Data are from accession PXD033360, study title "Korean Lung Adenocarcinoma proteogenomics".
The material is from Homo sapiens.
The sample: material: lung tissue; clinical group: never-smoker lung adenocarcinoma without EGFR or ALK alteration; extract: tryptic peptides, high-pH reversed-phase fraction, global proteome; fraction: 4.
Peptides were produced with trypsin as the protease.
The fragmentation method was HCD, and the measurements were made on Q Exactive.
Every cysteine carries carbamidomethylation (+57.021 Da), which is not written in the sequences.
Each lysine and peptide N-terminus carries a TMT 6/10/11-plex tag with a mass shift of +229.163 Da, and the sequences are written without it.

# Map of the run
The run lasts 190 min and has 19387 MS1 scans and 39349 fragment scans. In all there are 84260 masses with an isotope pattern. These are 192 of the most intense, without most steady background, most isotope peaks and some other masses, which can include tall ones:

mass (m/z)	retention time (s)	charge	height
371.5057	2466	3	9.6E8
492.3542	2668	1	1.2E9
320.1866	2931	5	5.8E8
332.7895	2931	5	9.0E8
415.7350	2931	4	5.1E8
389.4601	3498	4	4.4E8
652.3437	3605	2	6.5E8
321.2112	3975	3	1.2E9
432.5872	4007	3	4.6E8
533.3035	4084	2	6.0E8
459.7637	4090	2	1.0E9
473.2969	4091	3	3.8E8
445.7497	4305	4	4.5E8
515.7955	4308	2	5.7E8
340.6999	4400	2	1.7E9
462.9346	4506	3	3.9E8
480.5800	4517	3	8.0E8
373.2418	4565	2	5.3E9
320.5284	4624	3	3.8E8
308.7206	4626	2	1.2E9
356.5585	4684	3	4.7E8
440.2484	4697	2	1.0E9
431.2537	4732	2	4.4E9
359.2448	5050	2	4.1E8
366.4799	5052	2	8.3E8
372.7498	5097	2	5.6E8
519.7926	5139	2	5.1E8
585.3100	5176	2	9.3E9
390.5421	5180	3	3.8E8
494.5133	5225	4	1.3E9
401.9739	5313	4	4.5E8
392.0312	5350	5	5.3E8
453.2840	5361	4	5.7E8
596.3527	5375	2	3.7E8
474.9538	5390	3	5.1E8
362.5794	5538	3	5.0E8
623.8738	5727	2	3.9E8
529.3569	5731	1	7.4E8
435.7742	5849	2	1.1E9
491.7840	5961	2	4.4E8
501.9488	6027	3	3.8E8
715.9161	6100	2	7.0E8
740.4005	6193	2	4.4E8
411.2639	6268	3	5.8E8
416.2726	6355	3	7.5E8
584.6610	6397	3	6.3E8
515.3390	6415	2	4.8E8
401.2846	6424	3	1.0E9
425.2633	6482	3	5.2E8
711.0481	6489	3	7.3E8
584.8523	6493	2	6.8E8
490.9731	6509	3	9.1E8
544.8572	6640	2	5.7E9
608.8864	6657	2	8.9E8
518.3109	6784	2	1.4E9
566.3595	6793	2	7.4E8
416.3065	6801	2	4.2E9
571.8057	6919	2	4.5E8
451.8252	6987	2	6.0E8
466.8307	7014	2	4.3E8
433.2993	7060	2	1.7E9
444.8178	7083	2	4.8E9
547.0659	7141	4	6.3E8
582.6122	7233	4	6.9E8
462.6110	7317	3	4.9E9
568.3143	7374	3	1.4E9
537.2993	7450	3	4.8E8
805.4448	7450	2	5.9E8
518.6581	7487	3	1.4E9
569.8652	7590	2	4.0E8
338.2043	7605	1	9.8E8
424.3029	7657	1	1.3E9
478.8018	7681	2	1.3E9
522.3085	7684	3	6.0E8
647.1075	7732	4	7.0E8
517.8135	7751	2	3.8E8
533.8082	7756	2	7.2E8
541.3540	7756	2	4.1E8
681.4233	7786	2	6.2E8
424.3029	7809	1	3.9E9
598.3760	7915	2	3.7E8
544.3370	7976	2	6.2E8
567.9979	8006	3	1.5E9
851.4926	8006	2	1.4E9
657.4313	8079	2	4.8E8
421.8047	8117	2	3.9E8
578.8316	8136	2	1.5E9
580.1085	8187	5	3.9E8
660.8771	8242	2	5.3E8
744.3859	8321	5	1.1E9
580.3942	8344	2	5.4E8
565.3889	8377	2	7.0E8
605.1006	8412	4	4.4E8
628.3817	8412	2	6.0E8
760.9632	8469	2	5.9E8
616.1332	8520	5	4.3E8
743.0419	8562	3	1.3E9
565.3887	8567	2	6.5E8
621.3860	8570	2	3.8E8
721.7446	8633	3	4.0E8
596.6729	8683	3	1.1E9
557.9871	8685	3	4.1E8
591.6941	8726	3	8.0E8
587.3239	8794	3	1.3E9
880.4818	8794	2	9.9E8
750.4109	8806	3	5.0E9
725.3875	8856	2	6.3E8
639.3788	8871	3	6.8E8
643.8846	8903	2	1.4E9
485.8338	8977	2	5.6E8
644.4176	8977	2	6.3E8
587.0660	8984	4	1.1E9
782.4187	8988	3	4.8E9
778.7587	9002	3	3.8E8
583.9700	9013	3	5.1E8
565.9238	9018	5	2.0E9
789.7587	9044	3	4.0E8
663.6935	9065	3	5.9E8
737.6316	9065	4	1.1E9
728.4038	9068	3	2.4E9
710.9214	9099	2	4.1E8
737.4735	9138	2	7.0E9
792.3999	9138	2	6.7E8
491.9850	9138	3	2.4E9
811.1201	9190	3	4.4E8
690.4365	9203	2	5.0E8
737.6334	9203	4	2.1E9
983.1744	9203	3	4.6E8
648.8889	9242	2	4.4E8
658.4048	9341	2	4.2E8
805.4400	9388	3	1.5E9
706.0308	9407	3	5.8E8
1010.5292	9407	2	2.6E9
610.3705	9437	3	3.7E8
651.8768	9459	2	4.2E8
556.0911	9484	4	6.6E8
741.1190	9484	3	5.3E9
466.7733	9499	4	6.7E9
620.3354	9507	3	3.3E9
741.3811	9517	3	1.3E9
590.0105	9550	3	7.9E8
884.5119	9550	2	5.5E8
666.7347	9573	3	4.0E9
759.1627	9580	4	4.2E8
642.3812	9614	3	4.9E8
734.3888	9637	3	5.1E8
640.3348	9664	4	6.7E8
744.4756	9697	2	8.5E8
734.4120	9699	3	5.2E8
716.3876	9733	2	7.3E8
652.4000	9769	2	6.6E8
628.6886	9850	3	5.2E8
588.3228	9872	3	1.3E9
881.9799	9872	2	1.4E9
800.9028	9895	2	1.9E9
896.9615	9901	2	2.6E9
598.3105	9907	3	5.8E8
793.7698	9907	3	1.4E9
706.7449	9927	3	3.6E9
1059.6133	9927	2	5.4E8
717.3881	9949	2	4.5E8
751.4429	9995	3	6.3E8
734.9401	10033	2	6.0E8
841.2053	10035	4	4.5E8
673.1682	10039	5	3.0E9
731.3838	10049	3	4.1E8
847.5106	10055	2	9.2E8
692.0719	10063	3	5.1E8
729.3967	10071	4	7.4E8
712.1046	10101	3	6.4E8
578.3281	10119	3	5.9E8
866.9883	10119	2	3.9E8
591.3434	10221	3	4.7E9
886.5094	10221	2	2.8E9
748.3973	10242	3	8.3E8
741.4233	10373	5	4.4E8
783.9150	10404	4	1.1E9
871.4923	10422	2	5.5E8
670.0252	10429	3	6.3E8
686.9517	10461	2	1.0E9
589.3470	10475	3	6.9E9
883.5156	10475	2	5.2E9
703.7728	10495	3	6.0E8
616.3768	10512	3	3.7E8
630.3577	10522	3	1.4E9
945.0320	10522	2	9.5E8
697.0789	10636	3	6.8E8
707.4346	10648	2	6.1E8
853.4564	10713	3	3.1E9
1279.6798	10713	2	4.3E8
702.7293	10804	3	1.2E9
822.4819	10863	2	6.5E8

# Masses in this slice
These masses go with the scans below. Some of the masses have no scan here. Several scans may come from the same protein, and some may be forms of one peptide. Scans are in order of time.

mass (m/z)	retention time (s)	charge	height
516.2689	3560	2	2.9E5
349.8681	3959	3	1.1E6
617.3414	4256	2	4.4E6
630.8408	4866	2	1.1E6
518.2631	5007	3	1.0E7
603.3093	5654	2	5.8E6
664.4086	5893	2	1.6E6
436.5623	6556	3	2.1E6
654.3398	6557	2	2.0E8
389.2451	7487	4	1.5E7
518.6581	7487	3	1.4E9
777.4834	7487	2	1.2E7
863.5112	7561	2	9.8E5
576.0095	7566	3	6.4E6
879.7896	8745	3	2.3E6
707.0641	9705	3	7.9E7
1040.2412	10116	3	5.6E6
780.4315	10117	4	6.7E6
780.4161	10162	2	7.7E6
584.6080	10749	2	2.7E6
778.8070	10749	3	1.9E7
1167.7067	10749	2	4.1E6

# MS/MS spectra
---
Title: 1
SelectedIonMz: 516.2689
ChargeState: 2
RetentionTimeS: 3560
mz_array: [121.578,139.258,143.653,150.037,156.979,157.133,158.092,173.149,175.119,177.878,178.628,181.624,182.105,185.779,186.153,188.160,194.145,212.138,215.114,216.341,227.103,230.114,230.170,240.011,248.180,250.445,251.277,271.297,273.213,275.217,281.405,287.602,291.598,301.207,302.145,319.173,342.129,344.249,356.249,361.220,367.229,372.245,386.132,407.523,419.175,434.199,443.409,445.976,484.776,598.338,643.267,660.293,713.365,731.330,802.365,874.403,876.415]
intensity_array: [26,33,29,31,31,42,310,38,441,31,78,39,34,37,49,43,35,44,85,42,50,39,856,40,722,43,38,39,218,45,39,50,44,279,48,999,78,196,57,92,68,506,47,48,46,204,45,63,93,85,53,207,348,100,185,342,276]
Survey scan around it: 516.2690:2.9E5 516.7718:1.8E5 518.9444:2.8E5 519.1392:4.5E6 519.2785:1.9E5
Fragment ions: 175.12 (y1+); 319.17 (y3+); 434.20 (y4+); 660.29 (y6+); 731.33 (y7+); 301.21 (b1+); 372.25 (b2+); 598.34 (b4+); 713.37 (b5+); 158.09 (y1-NH3+); 215.11 (y2-NH3+); 302.15 (y3-NH3+); 643.27 (y6-NH3+); 273.21 (a1+); 344.25 (a2+); 227.10 (internal-PE); 342.13 (internal-PED); 230.17 (cleaved tag)
Candidate peptides: {"AAPEDSGR": "98%"}
Protein: Basement membrane-specific heparan sulfate proteoglycan core protein (HSPG2, P98160)

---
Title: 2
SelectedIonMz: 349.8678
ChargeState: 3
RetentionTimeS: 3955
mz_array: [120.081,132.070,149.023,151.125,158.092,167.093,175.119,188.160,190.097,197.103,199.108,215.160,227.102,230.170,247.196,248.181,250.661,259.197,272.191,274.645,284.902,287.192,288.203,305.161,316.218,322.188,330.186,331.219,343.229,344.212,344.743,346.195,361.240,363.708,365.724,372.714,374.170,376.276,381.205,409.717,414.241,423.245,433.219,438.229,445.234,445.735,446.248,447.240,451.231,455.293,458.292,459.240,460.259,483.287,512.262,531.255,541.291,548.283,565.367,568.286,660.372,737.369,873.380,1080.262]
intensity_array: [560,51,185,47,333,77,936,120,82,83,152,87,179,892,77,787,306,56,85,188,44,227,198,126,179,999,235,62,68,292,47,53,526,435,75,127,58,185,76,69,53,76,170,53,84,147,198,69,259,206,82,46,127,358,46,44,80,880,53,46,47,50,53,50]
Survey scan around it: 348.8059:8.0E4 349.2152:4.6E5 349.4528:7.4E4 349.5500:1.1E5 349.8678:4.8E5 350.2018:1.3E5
Fragment ions: 175.12 (y1+); 322.19 (y2+); 451.23 (y3+); 548.28 (y4+); 274.65 (y4++); 381.21 (y6++); 287.19 (b1+); 344.21 (b2+); 250.66 (b3++); 363.71 (b5++); 158.09 (y1-NH3+); 305.16 (y2-NH3+); 433.22 (y3-H2O+); 531.26 (y4-NH3+); 483.29 (b3-NH3+); 259.20 (a1+); 316.22 (a2+); 199.11 (internal-PE-CO); 227.10 (internal-PE); 374.17 (internal-PEF); 120.08 (Imm-F); 230.17 (cleaved tag)
Candidate peptides: {"GGRPEFR": "99%"}
Protein: Basement membrane-specific heparan sulfate proteoglycan core protein (HSPG2, P98160)

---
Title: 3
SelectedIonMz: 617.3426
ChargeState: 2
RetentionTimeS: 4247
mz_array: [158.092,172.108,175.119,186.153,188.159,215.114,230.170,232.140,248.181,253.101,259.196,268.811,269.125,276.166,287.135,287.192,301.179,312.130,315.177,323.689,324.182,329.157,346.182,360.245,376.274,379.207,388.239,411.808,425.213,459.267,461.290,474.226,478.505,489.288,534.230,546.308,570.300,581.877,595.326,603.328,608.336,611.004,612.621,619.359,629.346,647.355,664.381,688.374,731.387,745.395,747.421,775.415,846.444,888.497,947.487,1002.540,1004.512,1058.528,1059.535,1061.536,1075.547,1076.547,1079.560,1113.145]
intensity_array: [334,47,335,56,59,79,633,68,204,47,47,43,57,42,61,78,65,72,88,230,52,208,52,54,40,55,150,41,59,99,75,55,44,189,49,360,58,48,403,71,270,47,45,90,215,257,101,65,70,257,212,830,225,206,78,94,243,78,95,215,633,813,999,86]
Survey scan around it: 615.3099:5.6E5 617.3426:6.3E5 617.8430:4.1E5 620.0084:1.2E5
Fragment ions: 175.12 (y1+); 232.14 (y2+); 346.18 (y3+); 459.27 (y4+); 688.37 (y6+); 745.40 (y7+); 846.44 (y8+); 947.49 (y9+); 287.19 (b1+); 388.24 (b2+); 489.29 (b3+); 546.31 (b4+); 647.36 (b5+); 775.42 (b6+); 888.50 (b7+); 1002.54 (b8+); 158.09 (y1-NH3+); 215.11 (y2-NH3+); 329.16 (y3-NH3+); 570.30 (y5-NH3+); 629.35 (b5-H2O+); 259.20 (a1+); 360.25 (a2+); 461.29 (a3+); 619.36 (a5+); 747.42 (a6+); 608.34 (p-H2O++); 269.13 (internal-GTQ-H2O); 287.14 (internal-GTQ); 230.17 (cleaved tag)
Candidate peptides: {"GTTGTQLNGR": "99%"}
Protein: Protein LSM14 homolog B (LSM14B, Q9BX40)

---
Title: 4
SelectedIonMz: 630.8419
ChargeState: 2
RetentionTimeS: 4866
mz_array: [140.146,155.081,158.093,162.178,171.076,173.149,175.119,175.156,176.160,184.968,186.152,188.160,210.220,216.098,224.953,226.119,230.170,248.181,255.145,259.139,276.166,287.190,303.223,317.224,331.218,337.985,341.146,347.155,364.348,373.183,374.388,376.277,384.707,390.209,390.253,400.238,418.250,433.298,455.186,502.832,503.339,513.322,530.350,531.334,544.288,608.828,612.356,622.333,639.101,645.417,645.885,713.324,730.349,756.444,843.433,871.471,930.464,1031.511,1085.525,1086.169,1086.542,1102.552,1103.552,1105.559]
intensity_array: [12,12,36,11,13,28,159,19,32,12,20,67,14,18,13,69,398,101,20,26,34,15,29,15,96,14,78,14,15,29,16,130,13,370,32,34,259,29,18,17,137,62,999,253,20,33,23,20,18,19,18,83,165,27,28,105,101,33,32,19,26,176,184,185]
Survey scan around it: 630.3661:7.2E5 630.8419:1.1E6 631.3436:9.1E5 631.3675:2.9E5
Fragment ions: 175.12 (y1+); 276.17 (y2+); 390.21 (y3+); 730.35 (y6+); 843.43 (y7+); 930.46 (y8+); 331.22 (b1+); 418.25 (b2+); 531.33 (b3+); 756.44 (b5+); 871.47 (b6+); 158.09 (y1-NH3+); 259.14 (y2-NH3+); 373.18 (y3-NH3+); 713.32 (y6-NH3+); 400.24 (b2-H2O+); 513.32 (b3-H2O+); 303.22 (a1+); 390.25 (a2+); 503.34 (a3+); 622.33 (p-NH3++); 216.10 (internal-NT); 226.12 (internal-PQ); 341.15 (internal-PQD); 455.19 (internal-PQDN); 230.17 (cleaved tag)
Candidate peptides: {"TSLPQDNTR": "99%"}
Protein: Ciliary microtubule associated protein 1B (CIMAP1B, A8MYP8)

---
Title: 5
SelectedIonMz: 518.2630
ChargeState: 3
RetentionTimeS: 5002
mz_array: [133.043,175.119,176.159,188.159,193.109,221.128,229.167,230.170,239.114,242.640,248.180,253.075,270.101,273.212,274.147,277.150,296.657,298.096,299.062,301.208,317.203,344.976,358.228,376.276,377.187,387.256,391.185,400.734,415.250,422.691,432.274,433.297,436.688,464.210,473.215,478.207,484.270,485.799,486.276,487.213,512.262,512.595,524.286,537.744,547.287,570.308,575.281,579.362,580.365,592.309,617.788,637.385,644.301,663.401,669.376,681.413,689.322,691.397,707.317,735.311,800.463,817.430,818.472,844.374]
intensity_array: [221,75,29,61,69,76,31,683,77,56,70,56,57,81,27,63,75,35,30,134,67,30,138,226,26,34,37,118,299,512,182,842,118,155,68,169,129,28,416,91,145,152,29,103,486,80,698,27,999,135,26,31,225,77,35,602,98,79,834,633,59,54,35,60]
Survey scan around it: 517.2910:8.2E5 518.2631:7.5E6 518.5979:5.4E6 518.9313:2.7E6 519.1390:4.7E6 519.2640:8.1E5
Fragment ions: 376.28 (y1+); 433.30 (y2+); 580.37 (y3+); 681.41 (y4+); 818.47 (y5+); 301.21 (b1+); 358.23 (b2+); 415.25 (b3+); 575.28 (b4+); 735.31 (b5+); 436.69 (b6++); 487.21 (b7++); 663.40 (y4-H2O+); 800.46 (y5-H2O+); 400.73 (y5-H2O++); 617.79 (y9-H2O++); 478.21 (b7-H2O++); 273.21 (a1+); 387.26 (a3+); 547.29 (a4+); 707.32 (a5+); 512.26 (p-H2O+++); 239.11 (internal-HT); 270.10 (internal-CH-CO); 298.10 (internal-CH); 133.04 (Imm-C(cam)); 230.17 (cleaved tag); 512.60 (p-H2O+++ 13C)
Candidate peptides: {"AGGCCHTFGK": "99%"}
Protein: All-trans-retinol 13,14-reductase (RETSAT, Q6NUM9)

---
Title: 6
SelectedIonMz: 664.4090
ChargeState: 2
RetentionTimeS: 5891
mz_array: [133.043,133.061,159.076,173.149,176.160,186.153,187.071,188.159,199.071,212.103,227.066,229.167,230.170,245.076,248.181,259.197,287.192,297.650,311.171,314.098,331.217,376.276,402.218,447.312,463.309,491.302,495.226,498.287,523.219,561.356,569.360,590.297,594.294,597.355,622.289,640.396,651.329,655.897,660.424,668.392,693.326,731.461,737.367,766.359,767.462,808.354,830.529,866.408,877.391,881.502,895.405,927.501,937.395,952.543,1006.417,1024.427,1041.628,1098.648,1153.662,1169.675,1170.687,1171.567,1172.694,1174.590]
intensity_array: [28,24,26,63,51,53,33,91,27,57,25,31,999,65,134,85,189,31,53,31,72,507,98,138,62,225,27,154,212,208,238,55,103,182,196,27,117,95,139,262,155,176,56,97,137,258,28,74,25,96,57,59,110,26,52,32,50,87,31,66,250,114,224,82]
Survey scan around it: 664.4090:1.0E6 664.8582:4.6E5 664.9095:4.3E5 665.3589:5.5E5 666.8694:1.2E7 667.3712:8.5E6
Fragment ions: 376.28 (y1+); 447.31 (y2+); 561.36 (y3+); 660.42 (y4+); 731.46 (y5+); 830.53 (y6+); 1041.63 (y8+); 287.19 (b1+); 498.29 (b3+); 597.36 (b4+); 668.39 (b5+); 767.46 (b6+); 881.50 (b7+); 952.54 (b8+); 259.20 (a1+); 569.36 (a4+); 640.40 (a5+); 655.90 (p-NH3++); 311.17 (internal-PNV); 230.17 (cleaved tag)
Candidate peptides: {"GPNVAVNAK": "99%"}
Protein: Basement membrane-specific heparan sulfate proteoglycan core protein (HSPG2, P98160)

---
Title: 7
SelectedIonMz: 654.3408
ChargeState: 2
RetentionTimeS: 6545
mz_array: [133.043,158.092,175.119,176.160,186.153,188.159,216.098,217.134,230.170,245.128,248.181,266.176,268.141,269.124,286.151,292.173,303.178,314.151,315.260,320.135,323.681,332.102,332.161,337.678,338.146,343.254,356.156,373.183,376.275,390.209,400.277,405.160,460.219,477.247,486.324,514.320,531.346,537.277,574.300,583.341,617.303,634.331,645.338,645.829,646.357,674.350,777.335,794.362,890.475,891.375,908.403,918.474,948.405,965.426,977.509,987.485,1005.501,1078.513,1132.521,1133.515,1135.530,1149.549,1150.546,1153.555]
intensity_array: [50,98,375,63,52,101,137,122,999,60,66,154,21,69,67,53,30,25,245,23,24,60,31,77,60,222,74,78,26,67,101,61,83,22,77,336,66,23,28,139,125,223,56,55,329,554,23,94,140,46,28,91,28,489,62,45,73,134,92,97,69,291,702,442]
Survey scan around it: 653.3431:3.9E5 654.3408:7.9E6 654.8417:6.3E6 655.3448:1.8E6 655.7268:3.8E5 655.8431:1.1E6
Fragment ions: 175.12 (y1+); 303.18 (y2+); 390.21 (y3+); 537.28 (y4+); 634.33 (y5+); 794.36 (y6+); 908.40 (y7+); 965.43 (y8+); 343.25 (b1+); 400.28 (b2+); 514.32 (b3+); 674.35 (b4+); 918.47 (b6+); 1005.50 (b7+); 158.09 (y1-NH3+); 286.15 (y2-NH3+); 373.18 (y3-NH3+); 617.30 (y5-NH3+); 777.34 (y6-NH3+); 891.38 (y7-NH3+); 948.41 (y8-NH3+); 987.49 (b7-H2O+); 315.26 (a1+); 486.32 (a3+); 646.36 (a4+); 890.48 (a6+); 977.51 (a7+); 645.34 (p-H2O++); 645.83 (p-NH3++); 216.10 (internal-SQ); 217.13 (internal-PF-CO); 245.13 (internal-PF); 314.15 (internal-PFS-H2O); 332.10 (internal-GNC); 332.16 (internal-PFS); 405.16 (internal-CPF); 460.22 (internal-PFSQ); 133.04 (Imm-C(cam)); 230.17 (cleaved tag)
Candidate peptides: {"IGNCPFSQR": "99%"}
Protein: Chloride intracellular channel protein 1 (CLIC1, O00299) (or a close relative)

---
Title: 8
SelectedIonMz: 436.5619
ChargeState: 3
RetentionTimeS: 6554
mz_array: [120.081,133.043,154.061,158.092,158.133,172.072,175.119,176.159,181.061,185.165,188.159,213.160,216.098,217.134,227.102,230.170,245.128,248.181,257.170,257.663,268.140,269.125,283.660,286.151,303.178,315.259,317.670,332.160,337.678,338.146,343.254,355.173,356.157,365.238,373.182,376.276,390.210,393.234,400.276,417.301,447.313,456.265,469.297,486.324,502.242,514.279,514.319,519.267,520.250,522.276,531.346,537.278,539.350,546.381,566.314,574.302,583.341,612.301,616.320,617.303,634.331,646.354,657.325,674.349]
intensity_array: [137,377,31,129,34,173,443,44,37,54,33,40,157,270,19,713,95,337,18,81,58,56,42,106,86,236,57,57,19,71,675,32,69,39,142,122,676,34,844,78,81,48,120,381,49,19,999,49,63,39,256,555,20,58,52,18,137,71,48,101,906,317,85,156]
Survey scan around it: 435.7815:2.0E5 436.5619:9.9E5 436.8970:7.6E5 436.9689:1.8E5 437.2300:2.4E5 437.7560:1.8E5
Same neutral mass as scan 7, at another charge and at about the same time. Recurring here: scan 7's b2+, b3+, b4+, y1+, y2+, y3+, y4+ and y5+.
Fragment ions: 175.12 (y1+); 303.18 (y2+); 390.21 (y3+); 537.28 (y4+); 634.33 (y5+); 317.67 (y5++); 343.25 (b1+); 400.28 (b2+); 514.32 (b3+); 674.35 (b4+); 158.09 (y1-NH3+); 286.15 (y2-NH3+); 373.18 (y3-NH3+); 519.27 (y4-H2O+); 520.25 (y4-NH3+); 616.32 (y5-H2O+); 617.30 (y5-NH3+); 657.33 (b4-NH3+); 315.26 (a1+); 486.32 (a3+); 646.35 (a4+); 172.07 (internal-GN); 216.10 (internal-SQ); 217.13 (internal-PF-CO); 245.13 (internal-PF); 332.16 (internal-PFS); 120.08 (Imm-F); 133.04 (Imm-C(cam)); 230.17 (cleaved tag)
Candidate peptides: {"IGNCPFSQR": "99%"}
Protein: Chloride intracellular channel protein 1 (CLIC1, O00299) (or a close relative)

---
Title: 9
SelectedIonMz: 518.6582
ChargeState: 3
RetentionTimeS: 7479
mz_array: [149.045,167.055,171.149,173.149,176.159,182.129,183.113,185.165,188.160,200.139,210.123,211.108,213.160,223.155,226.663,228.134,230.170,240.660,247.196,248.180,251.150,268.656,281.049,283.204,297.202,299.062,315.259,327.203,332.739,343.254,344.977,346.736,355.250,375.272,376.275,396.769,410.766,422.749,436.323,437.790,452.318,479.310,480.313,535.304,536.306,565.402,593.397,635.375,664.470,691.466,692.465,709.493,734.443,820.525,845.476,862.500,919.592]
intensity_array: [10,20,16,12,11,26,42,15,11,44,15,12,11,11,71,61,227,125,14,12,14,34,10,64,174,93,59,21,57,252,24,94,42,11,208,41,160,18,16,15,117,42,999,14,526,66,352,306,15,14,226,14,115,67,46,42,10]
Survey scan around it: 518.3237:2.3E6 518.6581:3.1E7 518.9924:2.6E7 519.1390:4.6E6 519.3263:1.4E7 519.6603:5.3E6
Fragment ions: 376.28 (y1+); 536.31 (y2+); 268.66 (y2++); 635.38 (y3+); 734.44 (y4+); 862.50 (y5+); 343.25 (b1+); 480.31 (b2+); 240.66 (b2++); 593.40 (b3+); 297.20 (b3++); 692.47 (b4+); 346.74 (b4++); 820.53 (b5+); 410.77 (b5++); 919.59 (b6+); 845.48 (y5-NH3+); 315.26 (a1+); 452.32 (a2+); 565.40 (a3+); 664.47 (a4+); 185.17 (internal-IV-CO); 200.14 (internal-VQ-CO); 213.16 (internal-IV); 223.16 (internal-HI-CO); 228.13 (internal-VQ); 251.15 (internal-HI); 327.20 (internal-VQV); 230.17 (cleaved tag)
Candidate peptides: {"LHIVQVVCK": "99%"}
Protein: Chloride intracellular channel protein 1 (CLIC1, O00299)

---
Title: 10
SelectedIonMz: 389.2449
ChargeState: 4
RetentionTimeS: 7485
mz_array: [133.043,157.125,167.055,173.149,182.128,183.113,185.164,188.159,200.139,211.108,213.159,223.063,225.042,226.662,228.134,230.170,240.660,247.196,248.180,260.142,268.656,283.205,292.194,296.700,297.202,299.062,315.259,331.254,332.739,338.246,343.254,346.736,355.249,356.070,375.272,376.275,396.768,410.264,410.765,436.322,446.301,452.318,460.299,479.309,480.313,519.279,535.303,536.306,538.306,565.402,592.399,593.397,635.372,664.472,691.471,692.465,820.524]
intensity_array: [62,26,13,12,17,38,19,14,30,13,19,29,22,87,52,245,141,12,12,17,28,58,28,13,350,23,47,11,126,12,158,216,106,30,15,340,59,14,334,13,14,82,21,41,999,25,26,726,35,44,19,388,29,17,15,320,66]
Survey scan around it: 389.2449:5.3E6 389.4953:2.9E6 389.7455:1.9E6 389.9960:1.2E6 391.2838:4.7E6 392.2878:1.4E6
Same neutral mass as scan 9, at another charge and at about the same time. The peaks in common include that scan's b4+, b4++, b5+, b5++, y1+, y2+, y2++ and y3+.
Fragment ions: 376.28 (y1+); 536.31 (y2+); 268.66 (y2++); 635.37 (y3+); 343.25 (b1+); 480.31 (b2+); 240.66 (b2++); 593.40 (b3+); 297.20 (b3++); 692.47 (b4+); 346.74 (b4++); 820.52 (b5+); 410.77 (b5++); 460.30 (b6++); 519.28 (y2-NH3+); 260.14 (y2-NH3++); 315.26 (a1+); 452.32 (a2+); 565.40 (a3+); 664.47 (a4+); 185.16 (internal-IV-CO); 200.14 (internal-VQ-CO); 213.16 (internal-IV); 228.13 (internal-VQ); 133.04 (Imm-C(cam)); 230.17 (cleaved tag)
Candidate peptides: {"LHIVQVVCK": "99%"}
Protein: Chloride intracellular channel protein 1 (CLIC1, O00299)

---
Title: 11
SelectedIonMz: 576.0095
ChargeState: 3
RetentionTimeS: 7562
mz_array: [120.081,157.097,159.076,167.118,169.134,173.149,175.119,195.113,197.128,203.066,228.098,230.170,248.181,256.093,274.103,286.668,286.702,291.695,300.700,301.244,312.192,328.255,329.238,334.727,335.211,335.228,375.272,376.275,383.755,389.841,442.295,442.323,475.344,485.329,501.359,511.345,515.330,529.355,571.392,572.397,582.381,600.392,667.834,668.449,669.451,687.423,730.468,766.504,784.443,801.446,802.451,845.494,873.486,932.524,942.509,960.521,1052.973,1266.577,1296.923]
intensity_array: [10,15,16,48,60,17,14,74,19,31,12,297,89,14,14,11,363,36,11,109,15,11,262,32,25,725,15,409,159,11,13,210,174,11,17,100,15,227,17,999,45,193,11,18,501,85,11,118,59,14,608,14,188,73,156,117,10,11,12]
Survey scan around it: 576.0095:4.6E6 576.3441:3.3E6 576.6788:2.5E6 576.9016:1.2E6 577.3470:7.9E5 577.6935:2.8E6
Fragment ions: 376.28 (y1+); 475.34 (y2+); 572.40 (y3+); 286.70 (y3++); 669.45 (y4+); 335.23 (y4++); 766.50 (y5+); 383.76 (y5++); 329.24 (b1+); 442.32 (b2+); 529.36 (b3+); 600.39 (b4+); 687.42 (b5+); 802.45 (b6+); 873.49 (b7+); 960.52 (b8+); 511.35 (b3-H2O+); 582.38 (b4-H2O+); 784.44 (b6-H2O+); 942.51 (b8-H2O+); 301.24 (a1+); 501.36 (a3+); 845.49 (a7+); 932.52 (a8+); 159.08 (internal-SA); 167.12 (internal-PP-CO); 169.13 (internal-PV-CO); 195.11 (internal-PP); 197.13 (internal-PV); 203.07 (internal-SD); 256.09 (internal-ASD-H2O); 274.10 (internal-ASD); 230.17 (cleaved tag)
Candidate peptides: {"VLSASDASPPPVK": "99%"}
Protein: Basement membrane-specific heparan sulfate proteoglycan core protein (HSPG2, P98160)

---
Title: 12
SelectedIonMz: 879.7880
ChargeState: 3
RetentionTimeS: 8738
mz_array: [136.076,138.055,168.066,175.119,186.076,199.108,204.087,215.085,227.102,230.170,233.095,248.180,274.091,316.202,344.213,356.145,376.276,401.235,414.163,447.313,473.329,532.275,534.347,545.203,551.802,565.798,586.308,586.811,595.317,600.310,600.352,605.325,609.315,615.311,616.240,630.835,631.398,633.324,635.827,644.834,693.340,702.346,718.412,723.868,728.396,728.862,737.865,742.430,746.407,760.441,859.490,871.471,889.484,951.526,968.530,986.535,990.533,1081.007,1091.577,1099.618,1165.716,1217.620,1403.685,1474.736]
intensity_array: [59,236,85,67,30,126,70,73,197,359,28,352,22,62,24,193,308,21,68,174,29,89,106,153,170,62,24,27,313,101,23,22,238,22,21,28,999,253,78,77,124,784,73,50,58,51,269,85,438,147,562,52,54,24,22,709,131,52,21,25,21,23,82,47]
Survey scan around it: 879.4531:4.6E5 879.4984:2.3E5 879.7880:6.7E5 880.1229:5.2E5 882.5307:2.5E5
Fragment ions: 376.28 (y1+); 447.31 (y2+); 534.35 (y3+); 631.40 (y4+); 316.20 (y4++); 760.44 (y5+); 889.48 (y6+); 986.54 (y7+); 1099.62 (y8+); 344.21 (b1+); 401.24 (b2+); 532.28 (b3+); 633.32 (b4+); 746.41 (b5+); 859.49 (b6+); 990.53 (b7+); 742.43 (y5-H2O+); 871.47 (y6-H2O+); 968.53 (y7-H2O+); 615.31 (b4-H2O+); 728.40 (b5-H2O+); 1217.62 (b10-CH4SO+); 1403.69 (b12-CH4SO+); 605.33 (a4+); 718.41 (a5+); 199.11 (internal-PE-CO); 215.09 (internal-MT-H2O); 227.10 (internal-PE); 233.10 (internal-MT); 356.15 (internal-PEE); 230.17 (cleaved tag)
Candidate peptides: {"NGMTLLMM[Oxidation]GSADALPEEPSAK": "90%"}
Protein: Ubiquitin carboxyl-terminal hydrolase 14 (USP14, P54578)

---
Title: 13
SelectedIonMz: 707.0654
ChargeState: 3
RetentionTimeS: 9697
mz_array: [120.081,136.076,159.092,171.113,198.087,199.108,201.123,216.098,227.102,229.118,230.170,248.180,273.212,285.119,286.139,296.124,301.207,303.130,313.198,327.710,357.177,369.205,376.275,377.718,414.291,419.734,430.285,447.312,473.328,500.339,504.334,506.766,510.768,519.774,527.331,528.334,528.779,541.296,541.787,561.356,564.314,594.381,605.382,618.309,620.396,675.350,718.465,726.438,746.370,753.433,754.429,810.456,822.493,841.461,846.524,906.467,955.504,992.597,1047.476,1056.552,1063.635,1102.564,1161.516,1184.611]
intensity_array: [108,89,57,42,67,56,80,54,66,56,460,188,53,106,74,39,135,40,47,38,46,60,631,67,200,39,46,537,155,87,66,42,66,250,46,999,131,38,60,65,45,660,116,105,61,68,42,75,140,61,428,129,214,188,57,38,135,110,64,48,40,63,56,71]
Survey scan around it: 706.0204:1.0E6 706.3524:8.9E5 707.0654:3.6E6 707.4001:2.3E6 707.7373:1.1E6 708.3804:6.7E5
Fragment ions: 376.28 (y1+); 447.31 (y2+); 594.38 (y3+); 822.49 (y5+); 992.60 (y7+); 1063.64 (y8+); 301.21 (b1+); 414.29 (b2+); 528.33 (b3+); 754.43 (b5+); 841.46 (b6+); 955.50 (b7+); 1056.55 (b8+); 1184.61 (b10+); 430.29 (y2-NH3+); 273.21 (a1+); 500.34 (a3+); 726.44 (a5+); 171.11 (internal-GL); 198.09 (internal-NT-H2O); 199.11 (internal-PE-CO); 201.12 (internal-LD-CO); 216.10 (internal-NT); 227.10 (internal-PE); 229.12 (internal-LD); 285.12 (internal-SNT-H2O); 286.14 (internal-GLD); 303.13 (internal-SNT); 357.18 (internal-AGLD); 120.08 (Imm-F); 230.17 (cleaved tag)
Candidate peptides: {"ALNPESNTAGLDIFAK": "99%"}
Protein: Chloride intracellular channel protein 1 (CLIC1, O00299)

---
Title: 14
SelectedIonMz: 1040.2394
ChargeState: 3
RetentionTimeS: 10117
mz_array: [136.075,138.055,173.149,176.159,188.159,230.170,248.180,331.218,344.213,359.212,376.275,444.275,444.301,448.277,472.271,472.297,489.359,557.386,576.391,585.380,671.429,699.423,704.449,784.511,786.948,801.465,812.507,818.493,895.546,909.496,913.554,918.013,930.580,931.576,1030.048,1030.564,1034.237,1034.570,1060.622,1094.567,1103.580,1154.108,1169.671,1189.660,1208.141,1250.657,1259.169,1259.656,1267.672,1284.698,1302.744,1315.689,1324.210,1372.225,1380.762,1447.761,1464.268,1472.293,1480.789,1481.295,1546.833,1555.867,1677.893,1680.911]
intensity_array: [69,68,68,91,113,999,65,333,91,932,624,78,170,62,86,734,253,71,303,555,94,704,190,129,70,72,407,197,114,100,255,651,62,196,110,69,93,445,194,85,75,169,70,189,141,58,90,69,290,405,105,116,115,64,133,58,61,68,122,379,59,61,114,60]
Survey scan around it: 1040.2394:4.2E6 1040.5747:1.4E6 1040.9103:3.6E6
Fragment ions: 376.28 (y1+); 489.36 (y2+); 576.39 (y3+); 704.45 (y4+); 818.49 (y5+); 931.58 (y6+); 1060.62 (y7+); 1189.66 (y8+); 1302.74 (y9+); 786.95 (y11++); 918.01 (y13++); 1103.58 (y16++); 1154.11 (y17++); 1267.67 (y19++); 1324.21 (y20++); 1380.76 (y21++); 359.21 (b1+); 472.30 (b2+); 585.38 (b3+); 699.42 (b4+); 812.51 (b5+); 913.55 (b6+); 1169.67 (b8+); 1284.70 (b9+); 1447.76 (b10+); 1546.83 (b11+); 1030.05 (b15++); 1094.57 (b16++); 1208.14 (b18++); 1315.69 (b20++); 1372.23 (b21++); 344.21 (y4-NH3++); 801.47 (y5-NH3+); 1555.87 (y11-NH3+); 909.50 (y13-NH3++); 1259.17 (y19-NH3++); 895.55 (b6-H2O+); 331.22 (a1+); 444.30 (a2+); 557.39 (a3+); 671.43 (a4+); 784.51 (a5+); 1034.24 (p-H2O+++); 1034.57 (p-NH3+++); 136.08 (Imm-Y); 230.17 (cleaved tag)
Candidate peptides: {"ELLNLTQQDYVNRIEELNQSLK": "99%"}
Protein: VPS35 endosomal protein-sorting factor-like (VPS35L, Q7Z3J2)

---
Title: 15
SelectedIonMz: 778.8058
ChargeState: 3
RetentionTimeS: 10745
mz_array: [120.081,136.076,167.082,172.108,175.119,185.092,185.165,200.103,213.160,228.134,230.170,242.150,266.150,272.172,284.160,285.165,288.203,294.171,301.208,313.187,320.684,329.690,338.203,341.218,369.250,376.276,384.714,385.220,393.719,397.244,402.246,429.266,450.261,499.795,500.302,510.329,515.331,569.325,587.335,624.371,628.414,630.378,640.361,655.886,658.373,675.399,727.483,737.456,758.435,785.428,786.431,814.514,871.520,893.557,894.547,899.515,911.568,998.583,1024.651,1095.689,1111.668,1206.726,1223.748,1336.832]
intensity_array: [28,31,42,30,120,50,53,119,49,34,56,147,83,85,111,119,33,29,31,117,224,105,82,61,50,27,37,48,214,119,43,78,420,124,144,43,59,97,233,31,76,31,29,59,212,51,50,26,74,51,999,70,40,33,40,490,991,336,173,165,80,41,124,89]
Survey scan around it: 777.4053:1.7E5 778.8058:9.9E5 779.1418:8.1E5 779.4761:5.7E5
Fragment ions: 175.12 (y1+); 288.20 (y2+); 402.25 (y3+); 515.33 (y4+); 628.41 (y5+); 727.48 (y6+); 814.51 (y7+); 911.57 (y8+); 1024.65 (y9+); 1095.69 (y10+); 1223.75 (y11+); 1336.83 (y12+); 301.21 (b1+); 429.27 (b2+); 500.30 (b3+); 587.34 (b4+); 658.37 (b5+); 786.43 (b6+); 899.52 (b7+); 998.58 (b8+); 1111.67 (b9+); 385.22 (y3-NH3+); 893.56 (y8-H2O+); 894.55 (y8-NH3+); 1206.73 (y11-NH3+); 569.33 (b4-H2O+); 640.36 (b5-H2O+); 630.38 (a5+); 758.44 (a6+); 871.52 (a7+); 167.08 (internal-PS-H2O); 172.11 (internal-QA-CO); 185.09 (internal-PS); 185.17 (internal-LV-CO); 200.10 (internal-QA); 213.16 (internal-LV); 228.13 (internal-IN); 242.15 (internal-QL); 266.15 (internal-PSV-H2O); 284.16 (internal-PSV); 313.19 (internal-AQL); 341.22 (internal-QLV); 397.24 (internal-LPSV); 510.33 (internal-PSVLI); 624.37 (internal-PSVLIN); 230.17 (cleaved tag)
Candidate peptides: {"AQASAQLVIQALPSVLINIR": "99%"}
Protein: Basement membrane-specific heparan sulfate proteoglycan core protein (HSPG2, P98160)

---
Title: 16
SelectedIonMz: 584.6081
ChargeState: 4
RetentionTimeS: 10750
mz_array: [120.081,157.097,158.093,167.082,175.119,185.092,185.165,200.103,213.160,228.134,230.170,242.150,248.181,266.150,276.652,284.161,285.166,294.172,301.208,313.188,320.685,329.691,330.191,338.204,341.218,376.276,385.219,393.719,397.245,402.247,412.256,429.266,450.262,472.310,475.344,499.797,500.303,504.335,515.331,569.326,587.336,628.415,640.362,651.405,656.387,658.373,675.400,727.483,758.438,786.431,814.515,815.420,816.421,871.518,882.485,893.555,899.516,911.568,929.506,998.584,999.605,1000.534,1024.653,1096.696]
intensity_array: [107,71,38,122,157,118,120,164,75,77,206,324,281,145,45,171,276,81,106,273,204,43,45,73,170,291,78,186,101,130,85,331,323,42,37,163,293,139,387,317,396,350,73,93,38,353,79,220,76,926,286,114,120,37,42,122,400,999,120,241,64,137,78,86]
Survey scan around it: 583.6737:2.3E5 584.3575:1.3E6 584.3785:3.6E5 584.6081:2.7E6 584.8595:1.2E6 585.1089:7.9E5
Fragment ions: 175.12 (y1+); 402.25 (y3+); 515.33 (y4+); 628.42 (y5+); 727.48 (y6+); 814.52 (y7+); 911.57 (y8+); 1024.65 (y9+); 301.21 (b1+); 429.27 (b2+); 500.30 (b3+); 587.34 (b4+); 658.37 (b5+); 786.43 (b6+); 899.52 (b7+); 998.58 (b8+); 158.09 (y1-NH3+); 385.22 (y3-NH3+); 893.56 (y8-H2O+); 569.33 (b4-H2O+); 640.36 (b5-H2O+); 882.49 (b7-NH3+); 472.31 (a3+); 758.44 (a6+); 871.52 (a7+); 157.10 (internal-PS-CO); 167.08 (internal-PS-H2O); 185.09 (internal-PS); 185.17 (internal-LV-CO); 200.10 (internal-QA); 213.16 (internal-LV); 228.13 (internal-IN); 242.15 (internal-QL); 266.15 (internal-PSV-H2O); 284.16 (internal-PSV); 313.19 (internal-AQL); 341.22 (internal-QLV); 397.25 (internal-LPSV); 412.26 (internal-AQLV); 230.17 (cleaved tag)
Candidate peptides: {"AQASAQLVIQALPSVLINIR with an M+1 precursor": "99%"}
Protein: Basement membrane-specific heparan sulfate proteoglycan core protein (HSPG2, P98160)

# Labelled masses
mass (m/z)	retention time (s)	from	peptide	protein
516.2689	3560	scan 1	AAPEDSGR	HSPG2
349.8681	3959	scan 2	GGRPEFR	HSPG2
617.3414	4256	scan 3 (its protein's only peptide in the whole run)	GTTGTQLNGR	LSM14B (rests on one peptide)
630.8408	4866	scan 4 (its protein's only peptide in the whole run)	TSLPQDNTR	CIMAP1B (rests on one peptide)
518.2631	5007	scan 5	AGGCCHTFGK	RETSAT
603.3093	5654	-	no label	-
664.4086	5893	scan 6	GPNVAVNAK	HSPG2
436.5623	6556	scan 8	IGNCPFSQR	CLIC1 (or a close relative)
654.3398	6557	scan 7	IGNCPFSQR	CLIC1 (or a close relative)
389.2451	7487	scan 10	LHIVQVVCK	CLIC1
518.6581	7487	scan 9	LHIVQVVCK	CLIC1
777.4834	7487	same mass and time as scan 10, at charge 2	LHIVQVVCK	CLIC1
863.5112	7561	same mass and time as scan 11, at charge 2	VLSASDASPPPVK	HSPG2
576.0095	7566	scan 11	VLSASDASPPPVK	HSPG2
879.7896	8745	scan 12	NGMTLLMM[Oxidation]GSADALPEEPSAK	USP14
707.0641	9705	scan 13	ALNPESNTAGLDIFAK	CLIC1
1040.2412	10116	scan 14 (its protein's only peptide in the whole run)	ELLNLTQQDYVNRIEELNQSLK	VPS35L (rests on one peptide)
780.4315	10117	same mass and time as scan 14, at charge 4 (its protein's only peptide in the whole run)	ELLNLTQQDYVNRIEELNQSLK	VPS35L (rests on one peptide)
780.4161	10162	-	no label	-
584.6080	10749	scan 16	AQASAQLVIQALPSVLINIR with an M+1 precursor	HSPG2
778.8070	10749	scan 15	AQASAQLVIQALPSVLINIR	HSPG2
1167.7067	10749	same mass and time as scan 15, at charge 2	AQASAQLVIQALPSVLINIR	HSPG2

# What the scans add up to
- Scans 1, 2, 6, 11, 15 and 16: 5 peptides of Basement membrane-specific heparan sulfate proteoglycan core protein (HSPG2, P98160). These scans cover residues 2042-2054, 3355-3362, 3475-3494, 3730-3736 and 4321-4329 of its 4391 residues.
- Scans 7, 8, 9, 10 and 13: 3 peptides of Chloride intracellular channel protein 1 (CLIC1, O00299). These scans cover residues 21-29, 98-113 and 184-192 of its 241 residues. 1 of the peptides could also come from a close relative.